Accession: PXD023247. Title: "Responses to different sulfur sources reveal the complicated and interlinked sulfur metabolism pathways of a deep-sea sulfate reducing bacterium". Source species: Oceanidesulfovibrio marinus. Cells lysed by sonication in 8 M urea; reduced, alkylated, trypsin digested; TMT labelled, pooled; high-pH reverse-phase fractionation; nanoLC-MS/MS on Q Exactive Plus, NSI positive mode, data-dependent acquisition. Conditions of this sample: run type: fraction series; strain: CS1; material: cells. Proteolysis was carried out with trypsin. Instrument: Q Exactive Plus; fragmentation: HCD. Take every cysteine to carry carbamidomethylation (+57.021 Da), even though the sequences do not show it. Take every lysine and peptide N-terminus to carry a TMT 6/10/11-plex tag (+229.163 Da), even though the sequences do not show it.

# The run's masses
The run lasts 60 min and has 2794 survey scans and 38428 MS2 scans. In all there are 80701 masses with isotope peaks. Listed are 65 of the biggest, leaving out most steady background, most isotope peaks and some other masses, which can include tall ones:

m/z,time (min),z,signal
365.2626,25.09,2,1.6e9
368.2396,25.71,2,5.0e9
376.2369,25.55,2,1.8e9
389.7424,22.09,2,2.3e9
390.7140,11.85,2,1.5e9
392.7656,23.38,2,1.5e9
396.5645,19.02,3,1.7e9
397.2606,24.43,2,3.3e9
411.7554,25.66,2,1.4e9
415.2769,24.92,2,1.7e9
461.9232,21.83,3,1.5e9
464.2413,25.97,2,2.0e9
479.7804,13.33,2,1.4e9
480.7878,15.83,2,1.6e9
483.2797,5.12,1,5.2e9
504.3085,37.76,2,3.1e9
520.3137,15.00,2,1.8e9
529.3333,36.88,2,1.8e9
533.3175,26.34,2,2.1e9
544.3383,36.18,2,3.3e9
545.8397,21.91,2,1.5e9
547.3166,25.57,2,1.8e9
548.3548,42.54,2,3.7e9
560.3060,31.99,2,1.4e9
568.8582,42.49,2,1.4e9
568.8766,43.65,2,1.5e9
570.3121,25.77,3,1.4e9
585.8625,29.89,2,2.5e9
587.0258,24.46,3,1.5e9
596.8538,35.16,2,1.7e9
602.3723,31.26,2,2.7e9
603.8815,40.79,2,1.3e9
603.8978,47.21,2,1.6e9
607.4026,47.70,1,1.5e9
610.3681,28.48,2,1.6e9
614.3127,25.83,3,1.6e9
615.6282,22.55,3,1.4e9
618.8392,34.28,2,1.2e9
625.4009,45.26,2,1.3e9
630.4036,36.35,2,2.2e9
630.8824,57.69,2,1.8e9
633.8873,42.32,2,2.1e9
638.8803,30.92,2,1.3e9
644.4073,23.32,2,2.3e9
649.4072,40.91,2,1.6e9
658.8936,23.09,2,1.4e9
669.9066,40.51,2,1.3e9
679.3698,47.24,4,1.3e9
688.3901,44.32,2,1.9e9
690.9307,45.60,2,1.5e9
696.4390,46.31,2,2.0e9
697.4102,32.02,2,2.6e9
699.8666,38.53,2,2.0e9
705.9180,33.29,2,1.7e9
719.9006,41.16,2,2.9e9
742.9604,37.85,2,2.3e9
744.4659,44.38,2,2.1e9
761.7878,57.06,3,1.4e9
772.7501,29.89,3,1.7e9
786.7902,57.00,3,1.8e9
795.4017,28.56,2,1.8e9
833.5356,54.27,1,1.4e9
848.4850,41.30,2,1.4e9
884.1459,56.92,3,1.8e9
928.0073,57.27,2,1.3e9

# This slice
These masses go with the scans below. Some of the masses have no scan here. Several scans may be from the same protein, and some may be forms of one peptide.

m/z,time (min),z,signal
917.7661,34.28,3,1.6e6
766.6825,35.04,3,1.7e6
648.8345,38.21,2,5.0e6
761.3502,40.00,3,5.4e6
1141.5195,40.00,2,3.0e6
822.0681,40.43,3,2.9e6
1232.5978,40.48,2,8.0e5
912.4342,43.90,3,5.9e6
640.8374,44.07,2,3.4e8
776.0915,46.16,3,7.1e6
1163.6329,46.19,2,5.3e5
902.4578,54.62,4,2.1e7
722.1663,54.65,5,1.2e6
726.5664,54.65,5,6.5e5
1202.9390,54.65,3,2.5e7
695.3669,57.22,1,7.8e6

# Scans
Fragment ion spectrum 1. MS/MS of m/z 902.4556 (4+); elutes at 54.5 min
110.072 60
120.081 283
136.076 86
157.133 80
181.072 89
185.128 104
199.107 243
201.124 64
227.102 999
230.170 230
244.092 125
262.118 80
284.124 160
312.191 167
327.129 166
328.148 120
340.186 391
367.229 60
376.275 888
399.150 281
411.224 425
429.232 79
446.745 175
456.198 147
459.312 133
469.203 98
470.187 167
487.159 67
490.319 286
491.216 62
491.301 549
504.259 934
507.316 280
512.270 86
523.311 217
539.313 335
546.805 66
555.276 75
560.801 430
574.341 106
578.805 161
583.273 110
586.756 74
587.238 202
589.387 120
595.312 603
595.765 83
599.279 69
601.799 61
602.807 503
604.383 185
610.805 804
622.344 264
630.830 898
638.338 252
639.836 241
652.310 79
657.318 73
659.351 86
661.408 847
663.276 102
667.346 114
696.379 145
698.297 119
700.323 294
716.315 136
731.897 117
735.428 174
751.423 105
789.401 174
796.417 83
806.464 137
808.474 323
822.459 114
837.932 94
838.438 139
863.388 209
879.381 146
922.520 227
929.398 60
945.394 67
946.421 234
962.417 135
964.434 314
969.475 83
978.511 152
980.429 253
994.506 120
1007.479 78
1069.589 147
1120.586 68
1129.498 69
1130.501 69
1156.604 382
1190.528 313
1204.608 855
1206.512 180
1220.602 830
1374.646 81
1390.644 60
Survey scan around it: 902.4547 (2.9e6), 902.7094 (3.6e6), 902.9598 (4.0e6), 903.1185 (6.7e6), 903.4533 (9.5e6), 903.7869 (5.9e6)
Peak assignments: y1 +K 376.275, y2 +D 491.301, y3 +L 604.383, y4 +G 661.408, y5 +F 808.474, y6 +N 922.520, y7 +F 1069.589, b1 +H 367.229, b3 +TA 539.313, b6²⁺ +PAN 411.224, b7²⁺ +A 446.745, b8²⁺ +D 504.259, b9 +L 1120.586, b9²⁺ 560.801, b11²⁺ +SA 639.836, b12²⁺ +I 696.379, b13²⁺ +A 731.897, b14²⁺ +E 796.417, b10-H2O²⁺ 595.312, b11-H2O²⁺ 630.830, b15-H2O²⁺ 837.932, int PANAD 469.203, Imm-H 110.072, Imm-F 120.081, intact tag 230.170, b15-H2O²⁺ isotope 838.438
Peptide: HTAPANADLSAIAETLDGETSNEFNFGLDK 99%

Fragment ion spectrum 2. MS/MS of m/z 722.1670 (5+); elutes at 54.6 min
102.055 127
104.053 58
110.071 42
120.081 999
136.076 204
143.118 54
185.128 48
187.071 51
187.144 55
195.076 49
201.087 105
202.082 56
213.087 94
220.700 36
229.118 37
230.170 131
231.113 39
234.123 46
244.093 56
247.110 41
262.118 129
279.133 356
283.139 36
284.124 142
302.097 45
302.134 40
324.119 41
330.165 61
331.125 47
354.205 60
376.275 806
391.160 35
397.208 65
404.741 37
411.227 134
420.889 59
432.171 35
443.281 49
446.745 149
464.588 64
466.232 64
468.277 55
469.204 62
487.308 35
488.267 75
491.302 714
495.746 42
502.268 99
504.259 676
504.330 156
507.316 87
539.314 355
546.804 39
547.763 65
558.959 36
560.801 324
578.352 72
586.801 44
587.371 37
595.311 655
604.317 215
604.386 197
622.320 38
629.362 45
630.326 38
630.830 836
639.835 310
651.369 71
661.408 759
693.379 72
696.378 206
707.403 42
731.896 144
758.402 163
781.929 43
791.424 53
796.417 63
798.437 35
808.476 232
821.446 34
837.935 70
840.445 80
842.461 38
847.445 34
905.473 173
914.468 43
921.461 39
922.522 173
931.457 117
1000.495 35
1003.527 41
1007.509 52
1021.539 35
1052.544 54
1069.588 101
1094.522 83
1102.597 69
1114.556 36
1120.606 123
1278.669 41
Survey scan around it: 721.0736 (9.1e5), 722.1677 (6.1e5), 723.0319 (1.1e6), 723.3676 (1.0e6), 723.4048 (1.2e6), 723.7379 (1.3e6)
The same neutral mass as scan 1, in a different charge state and at about the same time. The peaks in common include scan 1's b14²⁺, y1, y2, y3, y4, y5, y6 and y7.
Peak assignments: y1 +K 376.275, y2 +D 491.302, y3 +L 604.386, y4 +G 661.408, y5 +F 808.476, y5²⁺ 404.741, y6 +N 922.522, y7 +F 1069.588, b2 +HT 468.277, b3 +A 539.314, b5 +PA 707.403, b5²⁺ 354.205, b6 +N 821.446, b6²⁺ 411.227, b7²⁺ +A 446.745, b8 +D 1007.509, b8²⁺ 504.259, b9²⁺ +L 560.801, b10²⁺ +S 604.317, b11 +A 1278.669, b11²⁺ 639.835, b12²⁺ +I 696.378, b13²⁺ +A 731.896, b14²⁺ +E 796.417, b8-NH3²⁺ 495.746, b10-H2O²⁺ 595.311, b11-H2O²⁺ 630.830, b15-H2O²⁺ 837.935, int AI 185.128, int AD 187.071, int AE 201.087, int SN 202.082, int DL 229.118, int FN-CO 234.123, int NE 244.093, int FN 262.118, int PAN 283.139, int AET-H2O 284.124, int DGE 302.097, int AET 302.134, int TLD 330.165, int SNE 331.125, int NEF 391.160, int ETSN 432.171, int PANAD 469.204, Imm-E 102.055, Imm-H 110.071, Imm-F 120.081, intact tag 230.170
Peptide: HTAPANADLSAIAETLDGETSNEFNFGLDK 99%

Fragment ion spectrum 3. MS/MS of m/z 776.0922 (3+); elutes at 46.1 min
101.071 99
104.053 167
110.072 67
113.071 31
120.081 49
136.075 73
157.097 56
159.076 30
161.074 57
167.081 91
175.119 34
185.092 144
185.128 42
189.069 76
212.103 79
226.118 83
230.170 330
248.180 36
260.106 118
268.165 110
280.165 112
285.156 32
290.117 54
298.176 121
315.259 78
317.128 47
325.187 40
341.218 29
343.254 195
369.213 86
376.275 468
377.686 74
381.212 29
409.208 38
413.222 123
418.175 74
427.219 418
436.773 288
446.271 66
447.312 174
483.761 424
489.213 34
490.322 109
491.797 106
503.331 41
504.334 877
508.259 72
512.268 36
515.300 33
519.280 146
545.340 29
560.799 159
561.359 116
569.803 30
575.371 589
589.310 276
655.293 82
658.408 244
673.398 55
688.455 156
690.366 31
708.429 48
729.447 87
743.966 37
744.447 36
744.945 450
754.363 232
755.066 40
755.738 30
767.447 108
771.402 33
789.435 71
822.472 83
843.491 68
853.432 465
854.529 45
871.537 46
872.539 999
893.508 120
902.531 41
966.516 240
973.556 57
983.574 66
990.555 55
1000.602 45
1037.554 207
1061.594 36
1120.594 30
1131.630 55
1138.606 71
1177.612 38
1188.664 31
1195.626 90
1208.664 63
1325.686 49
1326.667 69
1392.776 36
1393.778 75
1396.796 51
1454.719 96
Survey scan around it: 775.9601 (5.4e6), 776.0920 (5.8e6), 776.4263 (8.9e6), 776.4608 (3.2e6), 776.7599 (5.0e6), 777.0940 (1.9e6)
Peak assignments: y1 +K 376.275, y2 +A 447.312, y3 +G 504.334, y4 +A 575.371, y5 +L 688.455, y7 +PS 872.539, y7²⁺ 436.773, y8 +Q 1000.602, y9 +M 1131.630, y10 +G 1188.664, b2 +YD 508.259, b3 +M(+15.99) 655.293, b4 +V 754.363, b5 +V 853.432, b6 +L 966.516, b7 +A 1037.554, b8 +T 1138.606, b9 +G 1195.626, b10 +M 1326.667, b11 +Q 1454.719, y7-H2O 854.529, y8-NH3 983.574, y8-H2O²⁺ 491.797, b4-CH4SO 690.366, b5-CH4SO 789.435, b7-CH4SO 973.556, b8-H2O 1120.594, b9-H2O 1177.612, int PS-CO 157.097, int TG 159.076, int GM-CO 161.074, int PS-H2O 167.081, int PS 185.092, int LA 185.128, int GM 189.069, int QP 226.118, int MQ 260.106, int PSL-H2O 280.165, int TGM 290.117, int PSL 298.176, int GMQ 317.128, int PSLA 369.213, int TGMQ 418.175, Imm-Q 101.071, Imm-M 104.053, Imm-Y 136.075, intact tag 230.170
Peptide: YDM(+15.99)VVLATGMQPSLAGAK 99%
Further peaks fit a co-eluting peptide: LFAFNAPGQK (2+, m/z 775.96): b2 490.322, b3 561.359, y4 658.408, b4 708.429, y5 729.447, b5 822.472, y6 843.491, b6 893.508, b7 990.555, y8 1061.594, y9 1208.664

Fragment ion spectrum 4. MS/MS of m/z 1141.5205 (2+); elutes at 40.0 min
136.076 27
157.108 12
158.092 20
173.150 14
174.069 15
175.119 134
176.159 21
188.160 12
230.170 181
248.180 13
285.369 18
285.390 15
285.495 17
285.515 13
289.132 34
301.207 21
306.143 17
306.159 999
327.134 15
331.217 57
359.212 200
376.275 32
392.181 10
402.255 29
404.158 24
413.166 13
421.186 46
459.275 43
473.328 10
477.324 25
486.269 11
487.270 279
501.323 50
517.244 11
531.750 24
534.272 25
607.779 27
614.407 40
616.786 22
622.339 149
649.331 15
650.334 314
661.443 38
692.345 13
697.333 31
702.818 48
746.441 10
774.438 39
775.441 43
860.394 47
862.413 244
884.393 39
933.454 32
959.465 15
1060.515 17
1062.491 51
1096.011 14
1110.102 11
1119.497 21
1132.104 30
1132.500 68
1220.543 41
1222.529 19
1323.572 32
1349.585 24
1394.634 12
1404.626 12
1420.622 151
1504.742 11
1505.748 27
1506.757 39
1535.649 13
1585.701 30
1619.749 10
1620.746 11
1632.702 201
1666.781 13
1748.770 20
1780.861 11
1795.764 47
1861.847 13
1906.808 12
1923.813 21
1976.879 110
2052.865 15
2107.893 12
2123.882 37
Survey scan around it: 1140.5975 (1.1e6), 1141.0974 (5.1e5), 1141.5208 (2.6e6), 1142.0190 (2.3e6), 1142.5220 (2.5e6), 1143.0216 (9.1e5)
Peak assignments: y1 +R 175.119, y2 +M 306.159, y3 +D 421.186, y4 +I 534.272, y5 +Y 697.333, y6 +Y 860.394, y7 +V 959.465, y8 +T 1060.515, y9 +C 1220.543, y10 +E 1349.585, y11 +A 1420.622, y12 +D 1535.649, y13 +P 1632.702, y14 +Y 1795.764, y15 +Q 1923.813, b1 +E 359.212, b2 +Q 487.270, b3 +Y 650.334, b5 +PD 862.413, b6 +A 933.454, b7 +E 1062.491, b8 +C 1222.529, b9 +T 1323.572, b11 +VY 1585.701, b12 +Y 1748.770, b13 +I 1861.847, b14 +D 1976.879, y1-H2O 157.108, y1-NH3 158.092, y2-NH3 289.132, y3-NH3 404.158, y4-NH3 517.244, y15-NH3 1906.808, b10-H2O 1404.626, a1 331.217, a2 459.275, a3 622.339, int YY 327.134, int YID 392.181, int PDAE 413.166, Imm-Y 136.076, intact tag 230.170
Peptide: EQYPDAECTVYYIDMR 99%

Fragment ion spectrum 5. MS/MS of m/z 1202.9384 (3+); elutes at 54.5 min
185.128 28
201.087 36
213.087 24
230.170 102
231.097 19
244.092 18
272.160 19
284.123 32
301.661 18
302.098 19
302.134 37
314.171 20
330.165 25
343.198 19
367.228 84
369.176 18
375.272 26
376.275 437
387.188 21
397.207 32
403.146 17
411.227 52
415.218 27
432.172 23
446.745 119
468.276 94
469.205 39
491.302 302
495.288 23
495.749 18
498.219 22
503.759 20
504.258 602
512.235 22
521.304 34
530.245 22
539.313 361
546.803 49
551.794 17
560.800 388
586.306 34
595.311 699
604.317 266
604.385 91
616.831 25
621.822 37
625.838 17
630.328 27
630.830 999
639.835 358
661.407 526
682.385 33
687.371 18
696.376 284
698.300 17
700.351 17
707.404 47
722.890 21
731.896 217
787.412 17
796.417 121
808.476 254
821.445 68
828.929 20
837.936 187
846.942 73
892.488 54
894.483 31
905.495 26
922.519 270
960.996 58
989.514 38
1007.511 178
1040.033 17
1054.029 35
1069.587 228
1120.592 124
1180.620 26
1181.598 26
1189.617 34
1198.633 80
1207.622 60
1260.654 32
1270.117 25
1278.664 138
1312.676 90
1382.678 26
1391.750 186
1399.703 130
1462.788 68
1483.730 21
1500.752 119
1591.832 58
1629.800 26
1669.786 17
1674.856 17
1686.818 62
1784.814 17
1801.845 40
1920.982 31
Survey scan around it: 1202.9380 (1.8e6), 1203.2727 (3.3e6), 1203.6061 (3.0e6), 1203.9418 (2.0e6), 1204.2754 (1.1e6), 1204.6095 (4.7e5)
Same neutral mass as scan 1, in a different charge state and at about the same time. The peaks in common include that scan's b14²⁺, y1, y2, y3, y4, y5, y6 and y7.
Peak assignments: y1 +K 376.275, y2 +D 491.302, y3 +L 604.385, y4 +G 661.407, y5 +F 808.476, y6 +N 922.519, y7 +F 1069.587, y8 +E 1198.633, y9 +N 1312.676, y10 +S 1399.703, y10²⁺ 700.351, y11 +T 1500.752, y12 +E 1629.800, y13 +G 1686.818, y14 +D 1801.845, b1 +H 367.228, b2 +T 468.276, b3 +A 539.313, b5 +PA 707.404, b6 +N 821.445, b6²⁺ 411.227, b7 +A 892.488, b7²⁺ 446.745, b8 +D 1007.511, b8²⁺ 504.258, b9 +L 1120.592, b9²⁺ 560.800, b10 +S 1207.622, b10²⁺ 604.317, b11 +A 1278.664, b11²⁺ 639.835, b12 +I 1391.750, b12²⁺ 696.376, b13 +A 1462.788, b13²⁺ 731.896, b14 +E 1591.832, b14²⁺ 796.417, b15²⁺ +T 846.942, b17 +LD 1920.982, b17²⁺ 960.996, b18²⁺ +G 989.514, b19²⁺ +E 1054.029, y6-NH3 905.495, y8-H2O 1180.620, y8-NH3 1181.598, y10-NH3 1382.678, y11-NH3 1483.730, y13-NH3 1669.786, y14-NH3 1784.814, b3-H2O 521.304, b8-NH3²⁺ 495.749, b9-H2O²⁺ 551.794, b10-H2O 1189.617, b10-H2O²⁺ 595.311, b11-H2O 1260.654, b11-H2O²⁺ 630.830, b12-H2O²⁺ 687.371, b13-H2O²⁺ 722.890, b14-H2O²⁺ 787.412, b15-H2O 1674.856, b15-H2O²⁺ 837.936, b16-H2O²⁺ 894.483, int AI 185.128, int AE 201.087, int ET-H2O 213.087, int ET 231.097, int NE 244.092, int LSA 272.160, int AET-H2O 284.123, int DGE 302.098, int AET 302.134, int IAE 314.171, int TLD 330.165, int SAIA 343.198, int ADLS 387.188, int DGET 403.146, int IAET 415.218, int ETSN 432.172, int PANAD 469.205, intact tag 230.170
Peptide: HTAPANADLSAIAETLDGETSNEFNFGLDK 99%

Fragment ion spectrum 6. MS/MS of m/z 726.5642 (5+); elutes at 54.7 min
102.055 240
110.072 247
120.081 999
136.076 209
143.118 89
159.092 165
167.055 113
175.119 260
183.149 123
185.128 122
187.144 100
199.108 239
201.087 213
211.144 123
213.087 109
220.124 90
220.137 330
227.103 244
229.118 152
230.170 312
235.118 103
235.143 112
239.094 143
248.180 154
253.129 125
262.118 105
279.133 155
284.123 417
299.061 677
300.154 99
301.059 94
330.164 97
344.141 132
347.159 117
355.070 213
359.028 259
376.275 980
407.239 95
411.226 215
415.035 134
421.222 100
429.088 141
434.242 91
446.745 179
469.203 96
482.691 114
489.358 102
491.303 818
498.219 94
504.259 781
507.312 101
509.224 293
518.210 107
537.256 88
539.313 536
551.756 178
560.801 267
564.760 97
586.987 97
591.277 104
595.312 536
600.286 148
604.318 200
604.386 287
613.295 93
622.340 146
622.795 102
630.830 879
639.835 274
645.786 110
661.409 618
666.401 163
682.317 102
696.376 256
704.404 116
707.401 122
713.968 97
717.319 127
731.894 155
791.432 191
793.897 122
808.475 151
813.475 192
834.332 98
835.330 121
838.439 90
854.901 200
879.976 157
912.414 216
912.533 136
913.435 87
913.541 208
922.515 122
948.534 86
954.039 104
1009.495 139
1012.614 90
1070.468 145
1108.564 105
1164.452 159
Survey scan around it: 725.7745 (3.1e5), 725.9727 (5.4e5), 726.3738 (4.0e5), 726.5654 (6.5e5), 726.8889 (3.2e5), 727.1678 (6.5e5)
Relative to scan 2, the neutral mass is about 21.99 Da heavier. The peaks in common include scan 2's b12²⁺, b13²⁺, y1, y2, y3, y4, y5 and y6.
Peak assignments: y1 +K 376.275, y2 +D 491.303, y3 +L 604.386, y4 +G 661.409, y5 +F 808.475, y6 +N 922.515, y13²⁺ 854.901, y14²⁺ +D 912.414, b3 +HTA 539.313, b5 +PA 707.401, b6²⁺ +N 411.226, b7²⁺ +A 446.745, b8²⁺ +D 504.259, b9²⁺ +L 560.801, b10²⁺ +S 604.318, b11²⁺ +A 639.835, b12²⁺ +I 696.376, b13²⁺ +A 731.894, b10-H2O²⁺ 595.312, b11-H2O²⁺ 630.830, int AI 185.128, int AE 201.087, int DL 229.118, int FN 262.118, int ADL 300.154, int TLD 330.164, int PANAD 469.203, Imm-E 102.055, Imm-H 110.072, Imm-F 120.081, intact tag 230.170
Peptide: HTAPANADLSAIAETLDGETSNEFNFGLDK plus a sodium ion in place of a proton (+21.982 Da), site not determined 90%

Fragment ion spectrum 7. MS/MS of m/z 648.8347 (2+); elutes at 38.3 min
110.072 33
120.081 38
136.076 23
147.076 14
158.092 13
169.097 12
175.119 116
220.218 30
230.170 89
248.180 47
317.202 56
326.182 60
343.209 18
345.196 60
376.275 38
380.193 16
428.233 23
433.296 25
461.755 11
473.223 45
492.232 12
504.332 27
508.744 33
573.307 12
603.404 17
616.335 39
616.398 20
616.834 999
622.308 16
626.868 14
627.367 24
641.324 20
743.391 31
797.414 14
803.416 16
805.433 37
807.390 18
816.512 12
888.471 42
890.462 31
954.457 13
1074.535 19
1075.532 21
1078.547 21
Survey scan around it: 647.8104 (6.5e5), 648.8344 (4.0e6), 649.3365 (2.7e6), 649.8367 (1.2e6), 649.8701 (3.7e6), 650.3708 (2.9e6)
Peak assignments: y1 +R 175.119, y3 +PA 343.209, y7 805.433, b1 +D 345.196, b2 +M(+15.99) 492.232, b5 +PFA 807.390, b6 +F 954.457, y1-NH3 158.092, y3-NH3 326.182, y8-CH4SO 888.471, b2-CH4SO 428.233, b5-CH4SO 743.391, b6-CH4SO 890.462, a1 317.202, p-CH4SO²⁺ 616.834, Imm-F 120.081, intact tag 230.170
Peptide: DM(+15.99)PFAFPAR 99%

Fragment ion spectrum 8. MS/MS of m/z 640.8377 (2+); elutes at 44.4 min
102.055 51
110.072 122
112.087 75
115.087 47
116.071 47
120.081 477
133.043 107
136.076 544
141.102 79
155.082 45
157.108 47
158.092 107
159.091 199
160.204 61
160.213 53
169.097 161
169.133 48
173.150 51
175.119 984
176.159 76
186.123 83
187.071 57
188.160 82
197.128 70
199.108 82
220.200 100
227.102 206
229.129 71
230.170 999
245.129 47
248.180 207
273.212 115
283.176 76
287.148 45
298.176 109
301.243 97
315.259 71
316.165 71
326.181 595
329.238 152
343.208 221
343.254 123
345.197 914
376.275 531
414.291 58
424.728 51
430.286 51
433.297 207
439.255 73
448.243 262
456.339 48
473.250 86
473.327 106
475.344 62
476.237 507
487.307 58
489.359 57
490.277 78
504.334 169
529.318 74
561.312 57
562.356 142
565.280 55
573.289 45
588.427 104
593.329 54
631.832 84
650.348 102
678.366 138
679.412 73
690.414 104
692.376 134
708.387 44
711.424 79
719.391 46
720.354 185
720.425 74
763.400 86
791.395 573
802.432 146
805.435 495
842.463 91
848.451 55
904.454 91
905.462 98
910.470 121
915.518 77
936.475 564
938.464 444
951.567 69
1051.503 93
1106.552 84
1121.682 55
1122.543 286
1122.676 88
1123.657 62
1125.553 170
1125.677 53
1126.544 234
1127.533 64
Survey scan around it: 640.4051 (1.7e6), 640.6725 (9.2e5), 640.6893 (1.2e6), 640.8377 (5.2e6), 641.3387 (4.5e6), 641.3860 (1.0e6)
Compared with scan 7, the neutral mass is about 15.99 Da lighter. Recurring here: that scan's b1, y1, y3 and y7. Shifted by that mass: scan 7's b2 to 476.237, b5 to 791.395, b6 to 938.464.
Peak assignments: y1 +R 175.119, y3 +PA 343.208, y4 +F 490.277, y5 +A 561.312, y6 +F 708.387, y7 +P 805.435, y8 +M 936.475, b1 +D 345.197, b2 +M 476.237, b3 +P 573.289, b4 +F 720.354, b5 +A 791.395, b6 +F 938.464, b8 +PA 1106.552, y1-H2O 157.108, y1-NH3 158.092, y2-NH3 229.129, y3-NH3 326.181, y4-NH3 473.250, a2 448.243, a5 763.400, a6 910.470, p-H2O²⁺ 631.832, int PA-CO 141.102, int PA 169.097, int PF 245.129, int PFA 316.165, Imm-R-NH3 112.087, Imm-F 120.081, intact tag 230.170
Peptide: DMPFAFPAR 99%

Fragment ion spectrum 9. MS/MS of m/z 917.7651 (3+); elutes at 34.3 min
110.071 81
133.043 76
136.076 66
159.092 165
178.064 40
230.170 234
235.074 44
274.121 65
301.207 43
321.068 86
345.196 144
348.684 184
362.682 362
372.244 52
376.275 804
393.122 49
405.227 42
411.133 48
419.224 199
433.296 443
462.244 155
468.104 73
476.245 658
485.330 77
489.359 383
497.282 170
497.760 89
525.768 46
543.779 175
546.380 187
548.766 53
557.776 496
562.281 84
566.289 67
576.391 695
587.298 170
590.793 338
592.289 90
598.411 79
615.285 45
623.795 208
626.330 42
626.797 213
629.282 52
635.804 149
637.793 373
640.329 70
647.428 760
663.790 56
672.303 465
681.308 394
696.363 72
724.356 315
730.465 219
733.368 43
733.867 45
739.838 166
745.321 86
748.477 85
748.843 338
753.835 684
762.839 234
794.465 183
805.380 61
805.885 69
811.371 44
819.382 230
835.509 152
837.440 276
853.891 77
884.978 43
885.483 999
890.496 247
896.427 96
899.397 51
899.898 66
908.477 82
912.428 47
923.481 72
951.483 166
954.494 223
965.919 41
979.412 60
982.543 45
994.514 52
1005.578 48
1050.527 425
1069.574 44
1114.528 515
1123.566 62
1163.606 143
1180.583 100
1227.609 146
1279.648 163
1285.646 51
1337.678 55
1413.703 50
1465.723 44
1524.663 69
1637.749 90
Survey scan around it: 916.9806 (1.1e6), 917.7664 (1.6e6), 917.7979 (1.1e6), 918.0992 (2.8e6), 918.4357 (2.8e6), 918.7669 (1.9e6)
Peak assignments: y1 +K 376.275, y2 +L 489.359, y3 +S 576.391, y4 +A 647.428, y5 +M(+15.99) 794.465, y6 +C 954.494, y8 +IC 1227.609, b1 +D 345.196, b3 +QN 587.298, b4 +H 724.356, b4²⁺ 362.682, b5 +L 837.440, b5²⁺ 419.224, b6 +N 951.483, b6²⁺ 476.245, b7²⁺ +Y 557.776, b8²⁺ +C 637.793, b9²⁺ +S 681.308, b10 +Y 1524.663, b10²⁺ 762.839, b11 +I 1637.749, b11²⁺ 819.382, b12²⁺ +C 899.397, b13²⁺ +C 979.412, y5-CH4SO 730.465, y6-CH4SO 890.496, y7-CH4SO 1050.527, y8-CH4SO 1163.606, y10-CH4SO 1413.703, b7-H2O²⁺ 548.766, b8-NH3²⁺ 629.282, b9-H2O²⁺ 672.303, b10-H2O²⁺ 753.835, a4 696.363, p-CH4SO³⁺ 896.427, int IC 274.121, int CC 321.068, int YCS-H2O 393.122, int YCS 411.133, int CCM(+15.99) 468.104, Imm-H 110.071, Imm-C(cam) 133.043, Imm-Y 136.076, intact tag 230.170, b12²⁺ isotope 899.898
Peptide: DQNHLNYCSYICCM(+15.99)ASLK 99%

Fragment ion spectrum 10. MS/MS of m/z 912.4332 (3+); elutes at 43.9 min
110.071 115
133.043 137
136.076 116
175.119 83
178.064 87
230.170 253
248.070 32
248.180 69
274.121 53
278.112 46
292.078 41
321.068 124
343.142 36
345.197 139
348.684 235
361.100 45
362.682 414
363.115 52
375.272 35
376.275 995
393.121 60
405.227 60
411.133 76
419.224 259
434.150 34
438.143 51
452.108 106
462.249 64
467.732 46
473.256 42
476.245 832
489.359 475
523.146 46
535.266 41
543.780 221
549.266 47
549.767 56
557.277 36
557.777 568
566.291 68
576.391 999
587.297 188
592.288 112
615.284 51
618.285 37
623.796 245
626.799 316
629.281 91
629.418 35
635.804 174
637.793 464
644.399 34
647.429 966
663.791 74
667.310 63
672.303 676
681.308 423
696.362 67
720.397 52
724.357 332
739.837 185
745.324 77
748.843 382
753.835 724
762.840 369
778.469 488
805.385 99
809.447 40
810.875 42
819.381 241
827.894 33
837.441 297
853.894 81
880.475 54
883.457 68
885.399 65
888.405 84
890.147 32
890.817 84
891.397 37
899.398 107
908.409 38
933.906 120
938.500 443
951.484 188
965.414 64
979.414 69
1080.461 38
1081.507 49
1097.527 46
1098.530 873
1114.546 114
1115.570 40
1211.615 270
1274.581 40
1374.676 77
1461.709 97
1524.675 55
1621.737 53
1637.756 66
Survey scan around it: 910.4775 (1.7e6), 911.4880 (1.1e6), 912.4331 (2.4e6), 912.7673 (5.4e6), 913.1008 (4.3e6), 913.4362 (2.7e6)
Compared with scan 9, this peptide measures about 16.00 Da lighter. Shared peaks include that scan's b11, b11²⁺, b12²⁺, b13²⁺, y1, y2, y3 and y4. Moved by the same mass: scan 9's y5 to 778.469, y6 to 938.500, y8 to 1211.615.
Peak assignments: y1 +K 376.275, y2 +L 489.359, y3 +S 576.391, y4 +A 647.429, y5 +M 778.469, y6 +C 938.500, y7 +C 1098.530, y7²⁺ 549.767, y8 +I 1211.615, y9 +Y 1374.676, y10 +S 1461.709, y11 +C 1621.737, b1 +D 345.197, b2 +Q 473.256, b3 +N 587.297, b4 +H 724.357, b4²⁺ 362.682, b5 +L 837.441, b5²⁺ 419.224, b6 +N 951.484, b6²⁺ 476.245, b7 +Y 1114.546, b7²⁺ 557.777, b8 +C 1274.581, b8²⁺ 637.793, b9²⁺ +S 681.308, b10 +Y 1524.675, b10²⁺ 762.840, b11 +I 1637.756, b11²⁺ 819.381, b12²⁺ +C 899.398, b13²⁺ +C 979.414, b15²⁺ +MA 1080.461, y4-H2O 629.418, y7-NH3 1081.507, b6-NH3²⁺ 467.732, b7-NH3 1097.527, b7-NH3²⁺ 549.266, b8-NH3²⁺ 629.281, b9-H2O²⁺ 672.303, b10-H2O²⁺ 753.835, b11-NH3²⁺ 810.875, a4 696.362, a5 809.447, int CS 248.070, int IC 274.121, int NY 278.112, int CM 292.078, int CC 321.068, int CMA 363.115, int YCS-H2O 393.121, int YCS 411.133, int ICC 434.150, int NYC 438.143, int CCM 452.108, int CCMA 523.146, Imm-H 110.071, Imm-C(cam) 133.043, Imm-Y 136.076, intact tag 230.170
Peptide: DQNHLNYCSYICCMASLK 99%

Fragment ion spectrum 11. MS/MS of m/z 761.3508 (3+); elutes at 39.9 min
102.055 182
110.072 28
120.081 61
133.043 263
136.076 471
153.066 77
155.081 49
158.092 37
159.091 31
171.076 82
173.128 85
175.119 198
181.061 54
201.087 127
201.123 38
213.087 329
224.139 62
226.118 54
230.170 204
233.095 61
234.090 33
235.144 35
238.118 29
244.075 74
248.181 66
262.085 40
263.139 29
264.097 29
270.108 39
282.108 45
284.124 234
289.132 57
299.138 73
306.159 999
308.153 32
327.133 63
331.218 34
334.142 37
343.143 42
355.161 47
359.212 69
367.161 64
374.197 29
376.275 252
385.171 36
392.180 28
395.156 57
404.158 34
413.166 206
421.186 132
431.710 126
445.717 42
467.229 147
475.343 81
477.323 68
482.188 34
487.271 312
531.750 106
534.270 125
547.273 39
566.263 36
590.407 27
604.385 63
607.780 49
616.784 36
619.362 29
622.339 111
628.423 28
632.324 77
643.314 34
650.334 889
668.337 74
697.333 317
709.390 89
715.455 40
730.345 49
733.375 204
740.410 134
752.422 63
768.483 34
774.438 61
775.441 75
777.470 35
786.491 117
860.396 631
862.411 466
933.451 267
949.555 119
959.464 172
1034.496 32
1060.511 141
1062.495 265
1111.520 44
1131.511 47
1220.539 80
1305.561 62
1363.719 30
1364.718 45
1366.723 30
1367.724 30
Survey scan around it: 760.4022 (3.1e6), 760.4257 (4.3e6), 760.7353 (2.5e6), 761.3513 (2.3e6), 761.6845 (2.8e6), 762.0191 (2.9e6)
The same neutral mass as scan 4, at another charge and at about the same time. Recurring here: that scan's y2, y3, y4, y5, y6, y7, y8 and y9.
Peak assignments: y1 +R 175.119, y2 +M 306.159, y3 +D 421.186, y4 +I 534.270, y5 +Y 697.333, y6 +Y 860.396, y7 +V 959.464, y8 +T 1060.511, y9 +C 1220.539, b1 +E 359.212, b2 +Q 487.271, b3 +Y 650.334, b5 +PD 862.411, b6 +A 933.451, b7 +E 1062.495, y1-NH3 158.092, y2-NH3 289.132, y3-NH3 404.158, b3-H2O 632.324, b9-H2O 1305.561, a1 331.218, a3 622.339, a7 1034.496, int TV-CO 173.128, int AE 201.087, int TV 201.123, int PD 213.087, int CT-CO 234.090, int VY-CO 235.144, int CT-H2O 244.075, int CT 262.085, int VY 263.139, int PDA 284.124, int YY-CO 299.138, int YY 327.133, int YID 392.180, int PDAE 413.166, Imm-E 102.055, Imm-C(cam) 133.043, Imm-Y 136.076, intact tag 230.170
Peptide: EQYPDAECTVYYIDMR 99%
Further peaks fit a co-eluting peptide: ITIASAYPGAEETM(+15.99)EVK (3+, m/z 762.08): y1 376.275, y2 475.343, y3 604.385, b4 628.423, b5 715.455, b6 786.491, b7 949.555

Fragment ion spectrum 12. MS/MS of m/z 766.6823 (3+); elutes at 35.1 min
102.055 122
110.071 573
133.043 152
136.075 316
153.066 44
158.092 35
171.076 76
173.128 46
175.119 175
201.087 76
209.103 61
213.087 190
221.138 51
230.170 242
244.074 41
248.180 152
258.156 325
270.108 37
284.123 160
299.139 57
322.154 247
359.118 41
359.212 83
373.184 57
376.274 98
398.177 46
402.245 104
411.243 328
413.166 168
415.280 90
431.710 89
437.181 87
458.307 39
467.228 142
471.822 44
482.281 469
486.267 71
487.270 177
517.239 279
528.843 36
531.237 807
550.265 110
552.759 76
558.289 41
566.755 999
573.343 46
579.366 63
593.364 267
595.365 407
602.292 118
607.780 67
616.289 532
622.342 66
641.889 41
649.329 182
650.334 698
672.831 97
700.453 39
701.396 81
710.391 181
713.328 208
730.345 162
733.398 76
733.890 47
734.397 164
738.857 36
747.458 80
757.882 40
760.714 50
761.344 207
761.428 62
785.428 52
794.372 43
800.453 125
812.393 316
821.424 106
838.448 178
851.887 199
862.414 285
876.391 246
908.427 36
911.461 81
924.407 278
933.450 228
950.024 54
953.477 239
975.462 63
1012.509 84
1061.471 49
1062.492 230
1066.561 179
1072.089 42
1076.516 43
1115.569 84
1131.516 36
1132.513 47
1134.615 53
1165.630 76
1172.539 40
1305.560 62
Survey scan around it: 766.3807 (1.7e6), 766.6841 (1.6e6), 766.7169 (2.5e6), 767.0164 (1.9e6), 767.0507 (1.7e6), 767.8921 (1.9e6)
Against scan 11, this peptide measures about 15.99 Da heavier. Recurring here: that scan's b1, b2, b3, b5, b6, b7 and y1. Shifted by that mass: that scan's y2 to 322.154, y3 to 437.181, y4 to 550.265, y5 to 713.328, y6 to 876.391.
Peak assignments: y1 +R 175.119, y2 +M(+15.99) 322.154, y3 +D 437.181, y4 +I 550.265, y5 +Y 713.328, y6 +Y 876.391, y7 +V 975.462, y8 +T 1076.516, b1 +E 359.212, b2 +Q 487.270, b3 +Y 650.334, b5 +PD 862.414, b6 +A 933.450, b7 +E 1062.492, y1-NH3 158.092, y2-CH4SO 258.156, y2-NH3²⁺ 153.066, y3-CH4SO 373.184, y4-CH4SO 486.267, y5-CH4SO 649.329, y6-CH4SO 812.393, y7-CH4SO 911.461, y8-CH4SO 1012.509, y9-CH4SO 1172.539, b9-H2O 1305.560, a3 622.342, int PDA 284.123, int PDAE 413.166, Imm-E 102.055, Imm-C(cam) 133.043, Imm-Y 136.075, intact tag 230.170
Peptide: EQYPDAECTVYYIDM(+15.99)R 99%

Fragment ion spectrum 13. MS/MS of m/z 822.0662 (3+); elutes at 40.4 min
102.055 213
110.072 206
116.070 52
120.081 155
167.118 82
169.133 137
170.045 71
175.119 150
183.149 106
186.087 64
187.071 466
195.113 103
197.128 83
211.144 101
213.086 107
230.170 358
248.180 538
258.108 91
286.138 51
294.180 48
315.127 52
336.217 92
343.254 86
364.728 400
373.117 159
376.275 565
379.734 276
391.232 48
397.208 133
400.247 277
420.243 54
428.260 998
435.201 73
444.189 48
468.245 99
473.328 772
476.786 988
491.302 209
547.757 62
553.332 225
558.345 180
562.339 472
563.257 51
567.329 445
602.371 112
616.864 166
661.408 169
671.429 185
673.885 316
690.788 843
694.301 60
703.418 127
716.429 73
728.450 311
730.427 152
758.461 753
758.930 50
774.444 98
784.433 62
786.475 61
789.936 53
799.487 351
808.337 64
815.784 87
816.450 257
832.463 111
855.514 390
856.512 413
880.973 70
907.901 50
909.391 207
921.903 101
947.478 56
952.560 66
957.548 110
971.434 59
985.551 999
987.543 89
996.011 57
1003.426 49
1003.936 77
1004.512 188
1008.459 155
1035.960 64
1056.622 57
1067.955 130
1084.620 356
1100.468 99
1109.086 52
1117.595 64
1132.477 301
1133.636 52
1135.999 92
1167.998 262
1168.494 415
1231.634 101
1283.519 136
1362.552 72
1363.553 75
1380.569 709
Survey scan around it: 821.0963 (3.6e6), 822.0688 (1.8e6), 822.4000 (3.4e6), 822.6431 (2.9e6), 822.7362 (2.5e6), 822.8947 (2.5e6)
Peak assignments: y1 +R 175.119, y3 +ME 435.201, y4 +Q 563.257, y5 +M 694.301, y6 +N 808.337, y7 +T 909.391, y8 +V 1008.459, y9 +C 1168.494, y10 +N(+0.98) 1283.519, y11 +P 1380.569, y11²⁺ 690.788, b1 +L 343.254, b3 +TN 558.345, b4 +L 671.429, b5 +G 728.450, b6 +A 799.487, b7 +G 856.512, b8 +E 985.551, b9 +V 1084.620, y11-H2O 1362.552, y11-NH3 1363.553, a9 1056.622, int GAG 186.087, int AGE 258.108, int GEV 286.138, int GAGE 315.127, int PN(+0.98)C 373.117, Imm-E 102.055, intact tag 230.170
Peptide: LTNLGAGEVPN(+0.98)CVTNMQMER 99%

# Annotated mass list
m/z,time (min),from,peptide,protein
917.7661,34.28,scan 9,DQNHLNYCSYICCM(+15.99)ASLK,CoB--CoM heterodisulfide reductase iron-sulfur subunit A family protein (A0A6P1ZKR0)
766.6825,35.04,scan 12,EQYPDAECTVYYIDM(+15.99)R,CoB--CoM heterodisulfide reductase iron-sulfur subunit A family protein (A0A6P1ZKR0)
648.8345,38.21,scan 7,DM(+15.99)PFAFPAR,CoB--CoM heterodisulfide reductase iron-sulfur subunit A family protein (A0A6P1ZKR0)
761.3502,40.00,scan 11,EQYPDAECTVYYIDMR,CoB--CoM heterodisulfide reductase iron-sulfur subunit A family protein (A0A6P1ZKR0)
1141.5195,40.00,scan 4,EQYPDAECTVYYIDMR,CoB--CoM heterodisulfide reductase iron-sulfur subunit A family protein (A0A6P1ZKR0)
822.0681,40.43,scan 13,LTNLGAGEVPN(+0.98)CVTNMQMER,CoB--CoM heterodisulfide reductase iron-sulfur subunit A family protein (A0A6P1ZKR0)
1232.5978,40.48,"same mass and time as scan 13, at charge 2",LTNLGAGEVPN(+0.98)CVTNMQMER,CoB--CoM heterodisulfide reductase iron-sulfur subunit A family protein (A0A6P1ZKR0)
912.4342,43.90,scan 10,DQNHLNYCSYICCMASLK,CoB--CoM heterodisulfide reductase iron-sulfur subunit A family protein (A0A6P1ZKR0)
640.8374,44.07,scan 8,DMPFAFPAR,CoB--CoM heterodisulfide reductase iron-sulfur subunit A family protein (A0A6P1ZKR0)
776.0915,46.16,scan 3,YDM(+15.99)VVLATGMQPSLAGAK,CoB--CoM heterodisulfide reductase iron-sulfur subunit A family protein (A0A6P1ZKR0)
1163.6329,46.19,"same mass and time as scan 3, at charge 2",YDM(+15.99)VVLATGMQPSLAGAK,CoB--CoM heterodisulfide reductase iron-sulfur subunit A family protein (A0A6P1ZKR0)
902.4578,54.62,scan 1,HTAPANADLSAIAETLDGETSNEFNFGLDK,CoB--CoM heterodisulfide reductase iron-sulfur subunit A family protein (A0A6P1ZKR0)
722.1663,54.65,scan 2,HTAPANADLSAIAETLDGETSNEFNFGLDK,CoB--CoM heterodisulfide reductase iron-sulfur subunit A family protein (A0A6P1ZKR0)
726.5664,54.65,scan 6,HTAPANADLSAIAETLDGETSNEFNFGLDK + a sodium ion in place of a proton (+21.982 Da) (site open),CoB--CoM heterodisulfide reductase iron-sulfur subunit A family protein (A0A6P1ZKR0)
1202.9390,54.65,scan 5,HTAPANADLSAIAETLDGETSNEFNFGLDK,CoB--CoM heterodisulfide reductase iron-sulfur subunit A family protein (A0A6P1ZKR0)
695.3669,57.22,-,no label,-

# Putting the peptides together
- Scans 1, 2, 3, 4, 5, 6, 7, 8, 9, 10, 11, 12 and 13: 6 peptides of CoB--CoM heterodisulfide reductase iron-sulfur subunit A family protein (DQK91_00235, A0A6P1ZKR0). These scans cover residues 99-128, 135-143, 195-214, 248-265, 272-287 and 340-357 of its 411 residues.